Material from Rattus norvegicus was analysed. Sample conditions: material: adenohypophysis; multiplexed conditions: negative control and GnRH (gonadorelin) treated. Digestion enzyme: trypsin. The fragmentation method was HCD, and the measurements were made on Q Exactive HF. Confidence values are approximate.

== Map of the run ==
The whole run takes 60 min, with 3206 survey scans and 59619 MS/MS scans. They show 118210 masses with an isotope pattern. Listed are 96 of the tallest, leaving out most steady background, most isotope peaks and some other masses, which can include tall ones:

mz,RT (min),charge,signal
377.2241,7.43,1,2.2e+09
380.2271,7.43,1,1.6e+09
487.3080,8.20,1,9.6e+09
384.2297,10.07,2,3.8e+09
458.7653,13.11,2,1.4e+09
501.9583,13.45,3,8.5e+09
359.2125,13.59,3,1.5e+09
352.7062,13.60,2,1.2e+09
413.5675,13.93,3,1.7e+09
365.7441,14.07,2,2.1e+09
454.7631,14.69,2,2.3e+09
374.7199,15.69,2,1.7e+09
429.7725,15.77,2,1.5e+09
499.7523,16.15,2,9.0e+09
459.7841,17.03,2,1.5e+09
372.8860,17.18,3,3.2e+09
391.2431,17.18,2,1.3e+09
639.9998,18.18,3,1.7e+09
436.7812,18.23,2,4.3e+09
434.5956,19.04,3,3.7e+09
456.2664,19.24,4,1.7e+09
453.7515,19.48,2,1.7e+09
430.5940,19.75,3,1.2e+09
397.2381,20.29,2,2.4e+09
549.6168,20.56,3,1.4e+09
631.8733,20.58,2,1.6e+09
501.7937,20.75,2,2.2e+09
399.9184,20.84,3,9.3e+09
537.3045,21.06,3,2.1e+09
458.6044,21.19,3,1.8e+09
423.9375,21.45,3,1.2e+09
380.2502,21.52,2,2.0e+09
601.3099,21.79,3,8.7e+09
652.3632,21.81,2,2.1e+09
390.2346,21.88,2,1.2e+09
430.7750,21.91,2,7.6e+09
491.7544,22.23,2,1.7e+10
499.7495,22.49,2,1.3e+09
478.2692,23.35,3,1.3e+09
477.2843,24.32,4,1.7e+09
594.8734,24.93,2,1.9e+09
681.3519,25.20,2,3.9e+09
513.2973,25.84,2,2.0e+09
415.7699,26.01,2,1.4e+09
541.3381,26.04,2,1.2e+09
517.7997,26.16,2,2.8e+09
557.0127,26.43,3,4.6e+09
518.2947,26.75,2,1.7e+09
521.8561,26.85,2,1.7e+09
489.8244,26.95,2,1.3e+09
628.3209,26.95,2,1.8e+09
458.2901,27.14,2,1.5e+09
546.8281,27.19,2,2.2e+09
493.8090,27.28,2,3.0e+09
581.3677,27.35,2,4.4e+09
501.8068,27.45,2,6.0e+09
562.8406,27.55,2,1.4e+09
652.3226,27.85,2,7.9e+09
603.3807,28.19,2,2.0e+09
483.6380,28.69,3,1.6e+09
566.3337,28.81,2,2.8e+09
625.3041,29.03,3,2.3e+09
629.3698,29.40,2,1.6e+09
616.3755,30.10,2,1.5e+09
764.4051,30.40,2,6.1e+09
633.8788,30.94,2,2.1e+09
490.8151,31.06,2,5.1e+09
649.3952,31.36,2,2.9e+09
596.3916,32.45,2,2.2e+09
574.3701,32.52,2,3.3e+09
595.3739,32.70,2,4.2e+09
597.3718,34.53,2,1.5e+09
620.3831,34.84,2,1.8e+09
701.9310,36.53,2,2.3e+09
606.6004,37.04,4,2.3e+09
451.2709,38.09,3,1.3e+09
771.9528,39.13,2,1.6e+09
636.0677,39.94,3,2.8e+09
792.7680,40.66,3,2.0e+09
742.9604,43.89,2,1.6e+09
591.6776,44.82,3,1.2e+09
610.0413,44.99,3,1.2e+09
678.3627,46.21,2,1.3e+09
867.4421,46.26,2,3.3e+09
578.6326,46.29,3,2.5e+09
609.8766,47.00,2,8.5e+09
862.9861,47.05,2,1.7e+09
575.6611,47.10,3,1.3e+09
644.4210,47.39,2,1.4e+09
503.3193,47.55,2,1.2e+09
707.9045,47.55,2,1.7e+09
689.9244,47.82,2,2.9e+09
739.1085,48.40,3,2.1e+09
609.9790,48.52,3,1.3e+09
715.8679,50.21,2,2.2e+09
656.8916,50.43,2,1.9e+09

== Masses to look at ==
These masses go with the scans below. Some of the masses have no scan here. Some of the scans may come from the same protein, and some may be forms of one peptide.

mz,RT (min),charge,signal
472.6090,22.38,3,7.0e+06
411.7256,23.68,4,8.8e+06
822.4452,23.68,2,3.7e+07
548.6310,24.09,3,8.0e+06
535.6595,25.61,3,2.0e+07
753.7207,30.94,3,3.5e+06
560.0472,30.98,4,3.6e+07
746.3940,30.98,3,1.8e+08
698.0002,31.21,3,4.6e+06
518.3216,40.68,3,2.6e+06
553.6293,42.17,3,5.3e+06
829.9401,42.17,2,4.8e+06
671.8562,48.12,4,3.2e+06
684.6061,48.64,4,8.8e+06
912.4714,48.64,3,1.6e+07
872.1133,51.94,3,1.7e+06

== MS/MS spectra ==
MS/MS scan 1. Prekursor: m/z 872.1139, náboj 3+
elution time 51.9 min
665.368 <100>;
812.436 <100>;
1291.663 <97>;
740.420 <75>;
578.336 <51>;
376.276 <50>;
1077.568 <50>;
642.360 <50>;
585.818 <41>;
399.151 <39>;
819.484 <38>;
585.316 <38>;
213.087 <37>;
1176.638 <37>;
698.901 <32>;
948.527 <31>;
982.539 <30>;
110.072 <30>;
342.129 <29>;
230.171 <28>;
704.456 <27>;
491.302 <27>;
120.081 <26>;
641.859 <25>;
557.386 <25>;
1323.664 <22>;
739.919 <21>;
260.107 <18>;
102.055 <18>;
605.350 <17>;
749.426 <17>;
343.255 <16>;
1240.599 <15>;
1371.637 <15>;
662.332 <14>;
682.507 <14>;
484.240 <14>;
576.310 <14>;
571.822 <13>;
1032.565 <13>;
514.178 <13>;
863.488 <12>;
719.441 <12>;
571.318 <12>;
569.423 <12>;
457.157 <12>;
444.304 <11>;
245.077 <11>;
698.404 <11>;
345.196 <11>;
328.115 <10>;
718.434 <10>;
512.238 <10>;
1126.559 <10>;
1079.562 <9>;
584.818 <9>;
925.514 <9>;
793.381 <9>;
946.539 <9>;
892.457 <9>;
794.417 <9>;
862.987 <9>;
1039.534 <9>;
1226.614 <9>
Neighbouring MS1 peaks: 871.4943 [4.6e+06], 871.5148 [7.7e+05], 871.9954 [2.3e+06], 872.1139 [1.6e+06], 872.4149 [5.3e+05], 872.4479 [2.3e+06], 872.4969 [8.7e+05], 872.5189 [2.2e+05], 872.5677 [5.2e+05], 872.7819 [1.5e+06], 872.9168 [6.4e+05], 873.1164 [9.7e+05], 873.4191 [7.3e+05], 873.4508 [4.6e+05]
Fragment ions: 102.055 imm E | 120.081 imm F | 213.087 DP internal | 230.171 whole tag | 245.077 DE internal | 328.115 DPD internal | 342.129 PDE internal | 343.255 b(1)+ | 376.276 y(1)+ | 399.151 PDEG internal | 444.304 b(2)+ | 457.157 DPDE internal | 491.302 y(2)+ | 512.238 PDEGL internal | 557.386 b(3)+ | 578.336 y(3)+ | 662.332 y(10)++ | 665.368 y(4)+ | 704.456 b(4)+ | 794.417 y(5)-H2O+ | 812.436 y(5)+ | 819.484 b(5)+ | 925.514 y(6)+ | 948.527 b(6)+ | 982.539 y(7)+ | 1077.568 b(7)+ | 1176.638 b(8)+ | 1226.614 y(9)+ | 1291.663 b(9)+ | 1323.664 y(10)+
Sequences that fit:
1) [TMT6plex]-LTIFDEEVDPDEGLFSSDK[TMT6plex] (99%)
Protein: HCLS1-binding protein 3 (RGD1311331_predicted, A6HAL7)

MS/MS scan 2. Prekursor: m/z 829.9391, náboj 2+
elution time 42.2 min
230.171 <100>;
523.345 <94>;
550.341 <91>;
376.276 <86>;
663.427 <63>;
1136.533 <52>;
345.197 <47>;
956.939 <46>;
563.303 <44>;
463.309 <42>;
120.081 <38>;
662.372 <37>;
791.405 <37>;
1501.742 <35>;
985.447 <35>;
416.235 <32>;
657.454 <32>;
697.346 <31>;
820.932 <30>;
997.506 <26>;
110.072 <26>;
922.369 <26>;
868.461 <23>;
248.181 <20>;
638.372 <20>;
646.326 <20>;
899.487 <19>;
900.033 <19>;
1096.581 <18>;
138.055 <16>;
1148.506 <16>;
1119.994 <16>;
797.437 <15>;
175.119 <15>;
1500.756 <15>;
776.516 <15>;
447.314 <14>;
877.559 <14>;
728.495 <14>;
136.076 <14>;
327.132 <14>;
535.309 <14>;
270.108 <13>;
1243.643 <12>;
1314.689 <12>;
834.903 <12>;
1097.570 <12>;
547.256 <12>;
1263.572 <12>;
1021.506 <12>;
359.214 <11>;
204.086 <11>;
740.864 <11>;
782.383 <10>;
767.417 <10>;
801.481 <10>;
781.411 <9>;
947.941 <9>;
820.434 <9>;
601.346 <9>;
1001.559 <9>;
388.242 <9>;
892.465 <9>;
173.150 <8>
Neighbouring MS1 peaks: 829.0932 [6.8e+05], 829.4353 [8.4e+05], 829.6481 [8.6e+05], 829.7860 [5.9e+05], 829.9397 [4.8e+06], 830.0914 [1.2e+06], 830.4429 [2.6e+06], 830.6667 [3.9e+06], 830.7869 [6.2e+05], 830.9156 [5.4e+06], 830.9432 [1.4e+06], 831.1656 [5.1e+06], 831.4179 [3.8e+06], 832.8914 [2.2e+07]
Fragment ions: 120.081 imm F | 230.171 whole tag | 345.197 b(1)+ | 376.276 y(1)+ | 388.242 a(2)+ | 416.235 b(2)+ | 523.345 y(2)+ | 535.309 a(3)+ | 563.303 b(3)+ | 638.372 y(3)+ | 662.372 b(4)+ | 767.417 y(4)+ | 820.932 precursor-H2O++ | 868.461 y(5)+ | 892.465 b(6)+ | 997.506 y(6)+ | 1021.506 b(7)+ | 1096.581 y(7)+ | 1136.533 b(8)+ | 1243.643 y(8)+ | 1314.689 y(9)+
Sequences that fit:
1) [TMT6plex]-DAFVETEDFK[TMT6plex] (99%)
Protein: Sphingomyelin phosphodiesterase 2 (Smpd2, Q9ET64)

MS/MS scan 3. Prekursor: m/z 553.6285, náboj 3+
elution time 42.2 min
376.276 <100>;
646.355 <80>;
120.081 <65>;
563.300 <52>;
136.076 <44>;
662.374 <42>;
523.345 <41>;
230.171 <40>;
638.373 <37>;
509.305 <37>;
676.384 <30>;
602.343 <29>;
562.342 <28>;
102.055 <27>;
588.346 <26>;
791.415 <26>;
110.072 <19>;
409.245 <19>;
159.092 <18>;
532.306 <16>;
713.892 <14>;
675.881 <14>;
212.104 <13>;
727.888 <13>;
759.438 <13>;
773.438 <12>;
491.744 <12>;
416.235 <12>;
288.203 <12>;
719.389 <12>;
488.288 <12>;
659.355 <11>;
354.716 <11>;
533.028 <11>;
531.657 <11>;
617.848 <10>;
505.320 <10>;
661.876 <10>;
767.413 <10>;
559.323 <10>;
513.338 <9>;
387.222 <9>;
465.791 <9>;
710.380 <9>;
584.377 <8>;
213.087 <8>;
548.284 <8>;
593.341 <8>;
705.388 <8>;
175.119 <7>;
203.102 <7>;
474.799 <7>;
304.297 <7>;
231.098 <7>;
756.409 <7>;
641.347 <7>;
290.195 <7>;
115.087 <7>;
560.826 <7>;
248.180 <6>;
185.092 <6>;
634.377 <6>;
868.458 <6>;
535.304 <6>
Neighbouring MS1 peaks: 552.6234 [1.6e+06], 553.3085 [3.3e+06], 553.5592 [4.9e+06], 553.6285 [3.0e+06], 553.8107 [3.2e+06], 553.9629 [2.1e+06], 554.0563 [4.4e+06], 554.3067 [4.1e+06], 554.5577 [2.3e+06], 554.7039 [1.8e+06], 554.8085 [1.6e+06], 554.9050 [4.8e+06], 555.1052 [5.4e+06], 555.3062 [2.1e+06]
Same neutral mass as scan 2, at another charge and at about the same time. Recurring here: that scan's b(2)+, b(3)+, b(4)+, y(1)+, y(2)+, y(3)+, y(4)+ and y(5)+.
Fragment ions: 102.055 imm E | 120.081 imm F | 230.171 whole tag | 376.276 y(1)+ | 416.235 b(2)+ | 523.345 y(2)+ | 535.304 a(3)+ | 563.300 b(3)+ | 634.377 a(4)+ | 638.373 y(3)+ | 662.374 b(4)+ | 767.413 y(4)+ | 791.415 b(5)+ | 868.458 y(5)+
Sequences that fit:
1) [TMT6plex]-DAFVETEDFK[TMT6plex] (99%)
Protein: Sphingomyelin phosphodiesterase 2 (Smpd2, Q9ET64)

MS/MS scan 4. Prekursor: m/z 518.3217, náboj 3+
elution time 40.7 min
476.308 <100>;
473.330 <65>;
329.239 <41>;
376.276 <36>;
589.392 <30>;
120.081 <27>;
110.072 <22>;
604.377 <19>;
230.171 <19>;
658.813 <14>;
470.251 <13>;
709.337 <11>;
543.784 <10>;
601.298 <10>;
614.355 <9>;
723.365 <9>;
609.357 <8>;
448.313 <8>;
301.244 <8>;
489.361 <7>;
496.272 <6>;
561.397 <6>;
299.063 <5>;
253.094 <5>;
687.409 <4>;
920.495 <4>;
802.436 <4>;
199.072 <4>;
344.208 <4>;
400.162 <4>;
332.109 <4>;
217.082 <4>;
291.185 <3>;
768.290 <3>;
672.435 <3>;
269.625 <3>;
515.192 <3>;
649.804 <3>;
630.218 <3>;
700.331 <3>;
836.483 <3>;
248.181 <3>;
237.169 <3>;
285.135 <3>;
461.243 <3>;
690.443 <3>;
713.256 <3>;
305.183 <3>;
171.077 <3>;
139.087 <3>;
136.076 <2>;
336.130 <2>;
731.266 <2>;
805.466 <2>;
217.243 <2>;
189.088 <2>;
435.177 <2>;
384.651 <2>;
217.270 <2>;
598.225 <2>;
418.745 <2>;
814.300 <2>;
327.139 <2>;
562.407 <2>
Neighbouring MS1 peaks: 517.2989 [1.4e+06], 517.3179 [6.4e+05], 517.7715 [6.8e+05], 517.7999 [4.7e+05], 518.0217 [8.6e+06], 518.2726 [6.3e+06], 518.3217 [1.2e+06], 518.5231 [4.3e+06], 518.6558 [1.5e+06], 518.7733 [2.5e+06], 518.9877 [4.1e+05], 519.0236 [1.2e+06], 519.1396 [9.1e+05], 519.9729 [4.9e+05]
Fragment ions: 110.072 imm H | 230.171 whole tag | 305.183 b(3)++ | 376.276 y(1)+ | 418.745 b(5)++ | 489.361 y(2)+ | 496.272 b(2)+ | 609.357 b(3)+ | 836.483 b(5)+
Sequences that fit:
1) [TMT6plex]-HEIININ[Deamidated]LK[TMT6plex] (70%)
2) something unlisted (30%)
Protein: Glutathione S-transferase omega-1 (Gsto1, Q9Z339) (or a close relative), if the peptide is right

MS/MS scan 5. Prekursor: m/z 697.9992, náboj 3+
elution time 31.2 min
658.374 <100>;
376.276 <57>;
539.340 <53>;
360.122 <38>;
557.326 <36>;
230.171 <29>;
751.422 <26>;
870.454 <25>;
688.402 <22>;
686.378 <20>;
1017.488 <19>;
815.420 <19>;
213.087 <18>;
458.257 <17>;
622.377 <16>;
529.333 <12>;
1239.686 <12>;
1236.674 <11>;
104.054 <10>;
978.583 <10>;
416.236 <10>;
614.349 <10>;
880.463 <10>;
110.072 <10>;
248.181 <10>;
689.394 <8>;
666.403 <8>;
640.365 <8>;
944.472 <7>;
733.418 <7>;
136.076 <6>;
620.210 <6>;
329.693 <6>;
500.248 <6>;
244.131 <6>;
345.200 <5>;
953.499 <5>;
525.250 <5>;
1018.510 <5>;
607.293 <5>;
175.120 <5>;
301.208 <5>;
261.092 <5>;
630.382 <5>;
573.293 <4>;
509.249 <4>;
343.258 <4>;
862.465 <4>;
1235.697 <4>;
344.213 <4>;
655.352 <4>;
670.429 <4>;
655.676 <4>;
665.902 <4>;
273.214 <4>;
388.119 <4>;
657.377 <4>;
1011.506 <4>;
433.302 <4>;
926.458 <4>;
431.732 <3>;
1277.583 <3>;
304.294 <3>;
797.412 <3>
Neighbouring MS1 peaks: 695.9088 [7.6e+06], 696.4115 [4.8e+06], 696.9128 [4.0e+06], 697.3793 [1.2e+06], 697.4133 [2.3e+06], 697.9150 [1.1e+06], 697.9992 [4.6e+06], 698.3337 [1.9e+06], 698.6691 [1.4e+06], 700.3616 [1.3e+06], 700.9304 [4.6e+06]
Fragment ions: 104.054 imm M | 136.076 imm Y | 213.087 PD internal | 230.171 whole tag | 261.092 ME internal | 344.213 b(1)+ | 360.122 PDM[Oxidation] internal | 376.276 y(1)+ | 458.257 b(2)+ | 529.333 a(3)+ | 539.340 y(2)+ | 557.326 b(3)+ | 620.210 PDM[Oxidation]ME internal | 622.377 y(3)-CH4SO+ | 630.382 a(4)+ | 640.365 b(4)-H2O+ | 658.374 b(4)+ | 686.378 y(3)+ | 751.422 y(4)-CH4SO+ | 797.412 y(4)-H2O+ | 815.420 y(4)+ | 870.454 b(6)+ | 880.463 y(5)-CH4SO+ | 926.458 y(5)-H2O+ | 1011.506 y(6)-CH4SO+ | 1017.488 b(7)+ | 1277.583 b(9)+
Sequences that fit:
1) [TMT6plex]-NNVTPDM[Oxidation]MEEM[Oxidation]YK[TMT6plex] (99%)
Protein: Large ribosomal subunit protein uL18 (Rpl5, P09895)

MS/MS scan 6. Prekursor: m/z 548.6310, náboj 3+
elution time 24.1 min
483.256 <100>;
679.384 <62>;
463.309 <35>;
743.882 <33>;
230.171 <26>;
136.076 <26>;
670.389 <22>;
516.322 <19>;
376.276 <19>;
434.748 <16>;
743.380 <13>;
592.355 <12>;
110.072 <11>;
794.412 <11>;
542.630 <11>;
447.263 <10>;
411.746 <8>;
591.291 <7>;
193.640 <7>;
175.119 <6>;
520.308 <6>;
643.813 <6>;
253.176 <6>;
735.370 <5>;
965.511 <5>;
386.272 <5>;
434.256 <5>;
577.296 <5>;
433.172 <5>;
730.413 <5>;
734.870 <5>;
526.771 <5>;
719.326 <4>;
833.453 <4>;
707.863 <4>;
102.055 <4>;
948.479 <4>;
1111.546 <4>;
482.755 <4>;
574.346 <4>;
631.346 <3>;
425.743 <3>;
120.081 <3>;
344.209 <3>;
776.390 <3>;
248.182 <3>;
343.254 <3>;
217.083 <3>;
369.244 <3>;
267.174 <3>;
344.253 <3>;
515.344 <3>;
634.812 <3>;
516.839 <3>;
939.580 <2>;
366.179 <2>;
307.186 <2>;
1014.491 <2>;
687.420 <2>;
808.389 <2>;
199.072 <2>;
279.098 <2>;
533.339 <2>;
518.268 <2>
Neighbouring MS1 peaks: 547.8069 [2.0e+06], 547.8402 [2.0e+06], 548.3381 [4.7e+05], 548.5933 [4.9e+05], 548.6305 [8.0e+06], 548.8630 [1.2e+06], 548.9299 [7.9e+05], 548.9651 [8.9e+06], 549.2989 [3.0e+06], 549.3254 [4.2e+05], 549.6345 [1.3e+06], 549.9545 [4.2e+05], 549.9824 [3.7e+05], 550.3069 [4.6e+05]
Fragment ions: 102.055 imm E | 120.081 imm F | 136.076 imm Y | 193.640 b(1)++ | 199.072 SE-H2O internal | 217.083 SE internal | 230.171 whole tag | 267.174 b(2)++ | 279.098 YD internal | 307.186 b(3)-NH3++ | 344.209 b(4)++ | 376.276 y(1)+ | 386.272 b(1)+ | 425.743 b(5)++ | 433.172 PGYD internal | 463.309 y(2)+ | 483.256 b(6)++ | 526.771 b(7)++ | 533.339 b(2)+ | 542.630 precursor-H2O+++ | 574.346 y(3)-H2O+ | 591.291 b(8)++ | 592.355 y(3)+ | 634.812 b(9)++ | 670.389 b(4)-NH3+ | 679.384 y(4)+ | 687.420 b(4)+ | 776.390 y(5)-H2O+ | 794.412 y(5)+ | 833.453 b(5)-NH3+ | 948.479 b(6)-NH3+ | 965.511 b(6)+ | 1014.491 y(7)+ | 1111.546 y(8)+
Sequences that fit:
1) [TMT6plex]-RFPGYDSESK[TMT6plex] (99%)
Protein: Large ribosomal subunit protein uL18 (Rpl5, P09895)

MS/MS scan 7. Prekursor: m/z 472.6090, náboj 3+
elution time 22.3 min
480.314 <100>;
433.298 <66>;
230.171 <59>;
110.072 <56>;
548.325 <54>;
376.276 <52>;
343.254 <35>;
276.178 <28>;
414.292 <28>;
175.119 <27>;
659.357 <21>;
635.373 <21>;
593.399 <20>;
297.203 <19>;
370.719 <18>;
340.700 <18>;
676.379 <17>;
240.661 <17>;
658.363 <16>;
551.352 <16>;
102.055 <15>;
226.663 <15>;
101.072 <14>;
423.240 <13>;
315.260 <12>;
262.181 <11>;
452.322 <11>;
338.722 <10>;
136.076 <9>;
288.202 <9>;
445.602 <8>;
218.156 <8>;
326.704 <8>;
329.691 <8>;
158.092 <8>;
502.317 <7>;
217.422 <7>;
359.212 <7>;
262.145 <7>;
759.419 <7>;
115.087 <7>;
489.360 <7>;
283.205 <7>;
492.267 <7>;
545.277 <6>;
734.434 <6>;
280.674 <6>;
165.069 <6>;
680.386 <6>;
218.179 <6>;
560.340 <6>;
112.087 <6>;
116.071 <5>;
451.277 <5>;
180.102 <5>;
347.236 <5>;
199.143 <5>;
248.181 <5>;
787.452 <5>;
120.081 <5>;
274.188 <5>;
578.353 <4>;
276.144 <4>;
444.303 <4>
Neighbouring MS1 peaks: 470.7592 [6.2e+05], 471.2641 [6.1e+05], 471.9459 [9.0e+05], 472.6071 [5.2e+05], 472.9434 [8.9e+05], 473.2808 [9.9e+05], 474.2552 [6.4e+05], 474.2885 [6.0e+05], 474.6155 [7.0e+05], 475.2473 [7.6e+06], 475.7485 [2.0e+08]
Fragment ions: 101.072 imm Q | 110.072 imm H | 230.171 whole tag | 240.661 b(2)++ | 297.203 b(3)++ | 315.260 a(1)+ | 343.254 b(1)+ | 370.719 b(4)++ | 376.276 y(1)+ | 433.298 y(2)+ | 451.277 precursor-CH4SO+++ | 452.322 a(2)+ | 480.314 b(2)+ | 492.267 b(6)++ | 548.325 y(3)+ | 593.399 b(3)+ | 659.357 y(4)-NH3+ | 676.379 y(4)+ | 759.419 y(5)-CH4SO+
Sequences that fit:
1) [TMT6plex]-IHLM[Oxidation]QN[Deamidated]GK[TMT6plex] (99%)
Protein: Synaptotagmin-1 (Syt1, P21707) (or a close relative)

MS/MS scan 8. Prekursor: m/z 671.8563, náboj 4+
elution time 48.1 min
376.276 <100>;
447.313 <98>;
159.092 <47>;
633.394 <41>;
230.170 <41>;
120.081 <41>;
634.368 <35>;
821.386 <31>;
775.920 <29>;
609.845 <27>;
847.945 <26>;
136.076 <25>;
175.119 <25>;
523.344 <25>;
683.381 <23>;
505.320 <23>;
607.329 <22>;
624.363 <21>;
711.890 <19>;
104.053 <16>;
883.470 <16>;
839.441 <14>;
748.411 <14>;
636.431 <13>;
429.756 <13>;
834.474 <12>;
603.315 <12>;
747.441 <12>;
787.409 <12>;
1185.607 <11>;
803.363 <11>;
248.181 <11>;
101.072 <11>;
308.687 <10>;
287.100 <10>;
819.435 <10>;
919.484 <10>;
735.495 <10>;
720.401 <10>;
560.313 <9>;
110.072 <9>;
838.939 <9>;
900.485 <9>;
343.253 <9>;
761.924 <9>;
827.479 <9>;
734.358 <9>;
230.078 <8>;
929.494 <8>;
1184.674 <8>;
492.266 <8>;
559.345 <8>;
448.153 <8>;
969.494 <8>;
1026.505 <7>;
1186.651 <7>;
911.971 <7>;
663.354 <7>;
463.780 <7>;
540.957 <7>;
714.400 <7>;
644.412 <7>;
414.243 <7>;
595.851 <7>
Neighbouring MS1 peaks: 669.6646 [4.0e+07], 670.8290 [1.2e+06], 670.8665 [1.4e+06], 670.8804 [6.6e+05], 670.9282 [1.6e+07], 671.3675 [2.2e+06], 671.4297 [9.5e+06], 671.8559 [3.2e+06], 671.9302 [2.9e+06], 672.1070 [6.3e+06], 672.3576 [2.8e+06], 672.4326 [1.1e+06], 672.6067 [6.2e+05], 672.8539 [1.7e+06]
Fragment ions: -
Sequences that fit: unknown

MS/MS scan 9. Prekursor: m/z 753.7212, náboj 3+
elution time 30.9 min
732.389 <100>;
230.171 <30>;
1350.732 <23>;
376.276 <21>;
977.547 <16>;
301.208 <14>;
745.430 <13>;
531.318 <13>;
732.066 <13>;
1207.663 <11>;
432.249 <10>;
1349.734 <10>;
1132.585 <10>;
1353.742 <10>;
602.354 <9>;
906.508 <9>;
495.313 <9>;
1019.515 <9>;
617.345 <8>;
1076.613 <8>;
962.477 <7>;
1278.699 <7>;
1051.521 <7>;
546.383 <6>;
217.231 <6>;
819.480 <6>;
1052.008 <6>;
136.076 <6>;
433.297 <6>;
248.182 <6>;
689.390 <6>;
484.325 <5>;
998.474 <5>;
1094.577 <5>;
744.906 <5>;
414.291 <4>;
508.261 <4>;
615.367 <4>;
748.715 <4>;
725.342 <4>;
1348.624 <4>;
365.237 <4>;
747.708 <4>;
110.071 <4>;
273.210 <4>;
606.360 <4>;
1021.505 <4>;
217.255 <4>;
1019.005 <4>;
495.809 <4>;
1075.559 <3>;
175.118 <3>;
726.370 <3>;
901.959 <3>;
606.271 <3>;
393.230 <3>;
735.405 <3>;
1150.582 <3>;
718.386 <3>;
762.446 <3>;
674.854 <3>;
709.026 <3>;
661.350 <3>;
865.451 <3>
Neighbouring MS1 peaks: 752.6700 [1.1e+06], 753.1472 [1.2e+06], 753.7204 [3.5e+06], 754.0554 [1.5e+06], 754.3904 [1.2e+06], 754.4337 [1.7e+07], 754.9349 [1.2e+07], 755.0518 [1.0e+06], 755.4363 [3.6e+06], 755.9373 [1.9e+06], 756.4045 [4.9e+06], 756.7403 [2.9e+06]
Fragment ions: 136.076 imm Y | 230.171 whole tag | 365.237 a(1)+ | 376.276 y(1)+ | 393.230 b(1)+ | 484.325 y(4)++ | 617.345 y(6)++ | 674.854 y(7)++ | 732.389 precursor-CH4SO+++ | 747.708 precursor-H2O+++
Sequences that fit:
1) [TMT6plex]-YLM[Oxidation]EEDEDAYK[TMT6plex]K[TMT6plex] and a sodium ion in place of a proton (+21.982 Da), position not fixed by the fragments (40%)
2) something unlisted (60%)
Protein: Large ribosomal subunit protein uL18 (Rpl5, P09895), if the peptide is right

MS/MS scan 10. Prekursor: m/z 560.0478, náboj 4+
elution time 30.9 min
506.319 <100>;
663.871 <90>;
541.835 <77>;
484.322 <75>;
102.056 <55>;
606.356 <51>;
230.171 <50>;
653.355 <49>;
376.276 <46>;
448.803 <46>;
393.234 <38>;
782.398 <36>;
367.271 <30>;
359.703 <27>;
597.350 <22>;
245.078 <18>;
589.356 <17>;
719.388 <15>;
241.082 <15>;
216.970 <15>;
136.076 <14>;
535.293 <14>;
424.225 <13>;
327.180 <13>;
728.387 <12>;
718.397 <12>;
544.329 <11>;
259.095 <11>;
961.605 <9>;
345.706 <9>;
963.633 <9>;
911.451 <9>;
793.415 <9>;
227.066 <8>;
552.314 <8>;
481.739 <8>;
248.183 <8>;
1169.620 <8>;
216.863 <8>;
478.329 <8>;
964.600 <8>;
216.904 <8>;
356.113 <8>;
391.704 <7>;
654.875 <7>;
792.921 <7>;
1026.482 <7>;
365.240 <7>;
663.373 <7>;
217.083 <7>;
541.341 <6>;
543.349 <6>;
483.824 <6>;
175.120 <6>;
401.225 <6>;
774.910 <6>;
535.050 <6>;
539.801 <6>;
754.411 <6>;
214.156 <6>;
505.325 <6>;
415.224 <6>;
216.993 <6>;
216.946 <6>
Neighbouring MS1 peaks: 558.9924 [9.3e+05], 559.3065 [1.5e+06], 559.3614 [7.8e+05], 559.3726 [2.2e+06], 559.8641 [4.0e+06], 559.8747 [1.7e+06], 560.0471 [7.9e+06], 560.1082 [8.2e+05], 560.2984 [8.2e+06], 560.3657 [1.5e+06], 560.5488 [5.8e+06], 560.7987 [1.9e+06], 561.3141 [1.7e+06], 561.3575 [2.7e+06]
Fragment ions: 102.056 imm E | 136.076 imm Y | 217.083 ED-CO internal | 227.066 ED-H2O internal | 230.171 whole tag | 241.082 EE-H2O internal | 245.078 ED internal | 259.095 EE internal | 365.240 a(1)+ | 367.271 y(2)++ | 376.276 y(1)+ | 393.234 b(1)+ | 448.803 y(3)++ | 478.329 a(2)+ | 484.322 y(4)++ | 506.319 b(2)+ | 541.835 y(5)++ | 589.356 b(3)-CH4SO+ | 597.350 y(6)-H2O++ | 606.356 y(6)++ | 653.355 b(3)+ | 663.871 y(7)++ | 718.397 b(4)-CH4SO+ | 719.388 y(8)-H2O++ | 728.387 y(8)++ | 782.398 b(4)+ | 792.921 y(9)++
Sequences that fit:
1) [TMT6plex]-YLM[Oxidation]EEDEDAYK[TMT6plex]K[TMT6plex] (99%)
Protein: Large ribosomal subunit protein uL18 (Rpl5, P09895)

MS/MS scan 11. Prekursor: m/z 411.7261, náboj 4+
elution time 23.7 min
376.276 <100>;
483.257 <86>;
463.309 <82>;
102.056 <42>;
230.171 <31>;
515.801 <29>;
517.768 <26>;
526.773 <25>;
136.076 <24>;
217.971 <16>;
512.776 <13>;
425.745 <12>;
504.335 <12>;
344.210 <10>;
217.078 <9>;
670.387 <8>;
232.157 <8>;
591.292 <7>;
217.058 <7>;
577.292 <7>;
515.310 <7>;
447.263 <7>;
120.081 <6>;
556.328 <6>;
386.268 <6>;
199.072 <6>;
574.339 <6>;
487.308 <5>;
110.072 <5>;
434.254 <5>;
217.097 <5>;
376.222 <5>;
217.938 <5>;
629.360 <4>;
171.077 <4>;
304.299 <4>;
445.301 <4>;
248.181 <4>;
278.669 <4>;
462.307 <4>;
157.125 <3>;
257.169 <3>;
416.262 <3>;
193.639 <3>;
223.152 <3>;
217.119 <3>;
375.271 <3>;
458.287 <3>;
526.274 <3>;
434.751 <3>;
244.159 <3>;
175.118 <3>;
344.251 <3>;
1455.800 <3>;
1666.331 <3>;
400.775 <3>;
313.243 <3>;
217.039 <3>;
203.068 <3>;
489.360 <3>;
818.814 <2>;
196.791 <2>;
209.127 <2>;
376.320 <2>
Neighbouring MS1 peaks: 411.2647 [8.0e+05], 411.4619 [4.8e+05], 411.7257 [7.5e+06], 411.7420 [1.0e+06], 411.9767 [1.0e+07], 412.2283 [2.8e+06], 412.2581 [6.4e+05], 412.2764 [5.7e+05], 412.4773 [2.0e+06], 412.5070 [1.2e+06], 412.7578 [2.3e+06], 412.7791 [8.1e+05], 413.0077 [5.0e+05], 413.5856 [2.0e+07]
Same neutral mass as scan 6, in a different charge state and at about the same time. Shared peaks include that scan's b(1)++, b(4)++, b(5)++, b(6)++, b(7)++, b(8)++, y(1)+ and y(2)+.
Fragment ions: 102.056 imm E | 120.081 imm F | 136.076 imm Y | 193.639 b(1)++ | 203.068 DS internal | 223.152 y(2)-H2O++ | 230.171 whole tag | 232.157 y(2)++ | 344.210 b(4)++ | 376.276 y(1)+ | 386.268 b(1)+ | 425.745 b(5)++ | 445.301 y(2)-H2O+ | 463.309 y(2)+ | 483.257 b(6)++ | 517.768 b(7)-H2O++ | 526.773 b(7)++ | 574.339 y(3)-H2O+ | 591.292 b(8)++ | 670.387 b(4)-NH3+
Sequences that fit:
1) [TMT6plex]-RFPGYDSESK[TMT6plex] (99%)
Protein: Large ribosomal subunit protein uL18 (Rpl5, P09895)

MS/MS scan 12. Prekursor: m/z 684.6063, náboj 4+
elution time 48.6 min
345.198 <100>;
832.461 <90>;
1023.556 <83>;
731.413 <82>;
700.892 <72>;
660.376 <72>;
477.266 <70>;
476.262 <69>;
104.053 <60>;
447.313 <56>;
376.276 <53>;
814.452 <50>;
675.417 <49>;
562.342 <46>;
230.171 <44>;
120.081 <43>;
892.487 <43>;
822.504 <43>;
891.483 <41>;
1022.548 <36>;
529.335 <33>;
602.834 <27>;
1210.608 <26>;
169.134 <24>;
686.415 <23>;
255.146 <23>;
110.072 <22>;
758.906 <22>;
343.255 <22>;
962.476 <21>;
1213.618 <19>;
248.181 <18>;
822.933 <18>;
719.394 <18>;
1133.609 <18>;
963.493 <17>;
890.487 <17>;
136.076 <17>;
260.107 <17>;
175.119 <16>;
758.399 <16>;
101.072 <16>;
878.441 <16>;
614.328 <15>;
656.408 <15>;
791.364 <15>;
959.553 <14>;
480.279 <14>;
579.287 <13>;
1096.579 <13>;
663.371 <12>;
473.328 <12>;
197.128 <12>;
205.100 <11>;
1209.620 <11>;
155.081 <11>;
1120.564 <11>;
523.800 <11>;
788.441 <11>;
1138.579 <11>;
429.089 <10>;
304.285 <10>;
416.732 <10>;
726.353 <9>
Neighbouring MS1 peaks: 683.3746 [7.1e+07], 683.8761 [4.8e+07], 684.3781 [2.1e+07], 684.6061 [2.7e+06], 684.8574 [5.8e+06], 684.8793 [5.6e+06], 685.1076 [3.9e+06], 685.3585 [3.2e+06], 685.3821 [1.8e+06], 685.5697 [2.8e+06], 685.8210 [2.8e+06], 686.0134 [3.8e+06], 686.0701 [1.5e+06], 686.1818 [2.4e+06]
Fragment ions: 101.072 imm Q | 104.053 imm M | 110.072 imm H | 120.081 imm F | 169.134 PV-CO internal | 197.128 PV internal | 230.171 whole tag | 260.107 MQ internal | 343.255 b(1)+ | 376.276 y(1)+ | 447.313 y(2)+ | 480.279 y(6)++ | 523.800 y(7)++ | 529.335 b(2)+ | 562.342 y(3)+ | 579.287 PVASSH internal | 602.834 y(9)++ | 660.376 b(3)+ | 675.417 y(4)+ | 700.892 y(11)++ | 731.413 b(4)+ | 758.399 y(12)++ | 758.906 y(12)++ M+1 | 814.452 b(5)-H2O+ | 822.504 y(5)+ | 822.933 y(13)++ | 832.461 b(5)+ | 878.441 y(14)-NH3++ | 959.553 y(6)+ | 963.493 b(6)+ | 1133.609 y(8)+
Sequences that fit:
1) [TMT6plex]-LWMATMQEDPVASSHFIDAK[TMT6plex] (99%)
Protein: Glutathione S-transferase omega-1 (Gsto1, Q9Z339)

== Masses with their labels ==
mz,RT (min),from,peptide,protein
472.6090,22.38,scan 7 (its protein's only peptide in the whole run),[TMT6plex]-IHLM[Oxidation]QN[Deamidated]GK[TMT6plex],Syt1 (or a close relative) (rests on one peptide)
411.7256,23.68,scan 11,[TMT6plex]-RFPGYDSESK[TMT6plex],Rpl5
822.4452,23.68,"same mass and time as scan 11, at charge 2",[TMT6plex]-RFPGYDSESK[TMT6plex],Rpl5
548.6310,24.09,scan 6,[TMT6plex]-RFPGYDSESK[TMT6plex],Rpl5
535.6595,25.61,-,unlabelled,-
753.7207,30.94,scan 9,"[TMT6plex]-YLM[Oxidation]EEDEDAYK[TMT6plex]K[TMT6plex], carrying a sodium ion in place of a proton (+21.982 Da) at an undetermined site (only a guess)","Rpl5, if the peptide is right"
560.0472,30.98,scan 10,[TMT6plex]-YLM[Oxidation]EEDEDAYK[TMT6plex]K[TMT6plex],Rpl5
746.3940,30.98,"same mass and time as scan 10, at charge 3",[TMT6plex]-YLM[Oxidation]EEDEDAYK[TMT6plex]K[TMT6plex],Rpl5
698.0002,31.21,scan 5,[TMT6plex]-NNVTPDM[Oxidation]MEEM[Oxidation]YK[TMT6plex],Rpl5
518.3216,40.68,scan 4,[TMT6plex]-HEIININ[Deamidated]LK[TMT6plex] (uncertain),"Gsto1 (or a close relative), if the peptide is right"
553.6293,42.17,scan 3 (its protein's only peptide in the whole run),[TMT6plex]-DAFVETEDFK[TMT6plex],Smpd2 (rests on one peptide)
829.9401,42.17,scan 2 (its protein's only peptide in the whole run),[TMT6plex]-DAFVETEDFK[TMT6plex],Smpd2 (rests on one peptide)
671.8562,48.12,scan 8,unlabelled,-
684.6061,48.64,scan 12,[TMT6plex]-LWMATMQEDPVASSHFIDAK[TMT6plex],Gsto1
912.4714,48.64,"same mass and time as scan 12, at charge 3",[TMT6plex]-LWMATMQEDPVASSHFIDAK[TMT6plex],Gsto1
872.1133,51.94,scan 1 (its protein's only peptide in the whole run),[TMT6plex]-LTIFDEEVDPDEGLFSSDK[TMT6plex],HCLS1-binding protein 3 (A6HAL7) (rests on one peptide)

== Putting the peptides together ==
- Scans 5, 6, 10 and 11: 3 peptides of Large ribosomal subunit protein uL18 (Rpl5, P09895). These scans cover residues 179-188, 210-221 and 229-241 of its 297 residues. Scan 9 may belong here too.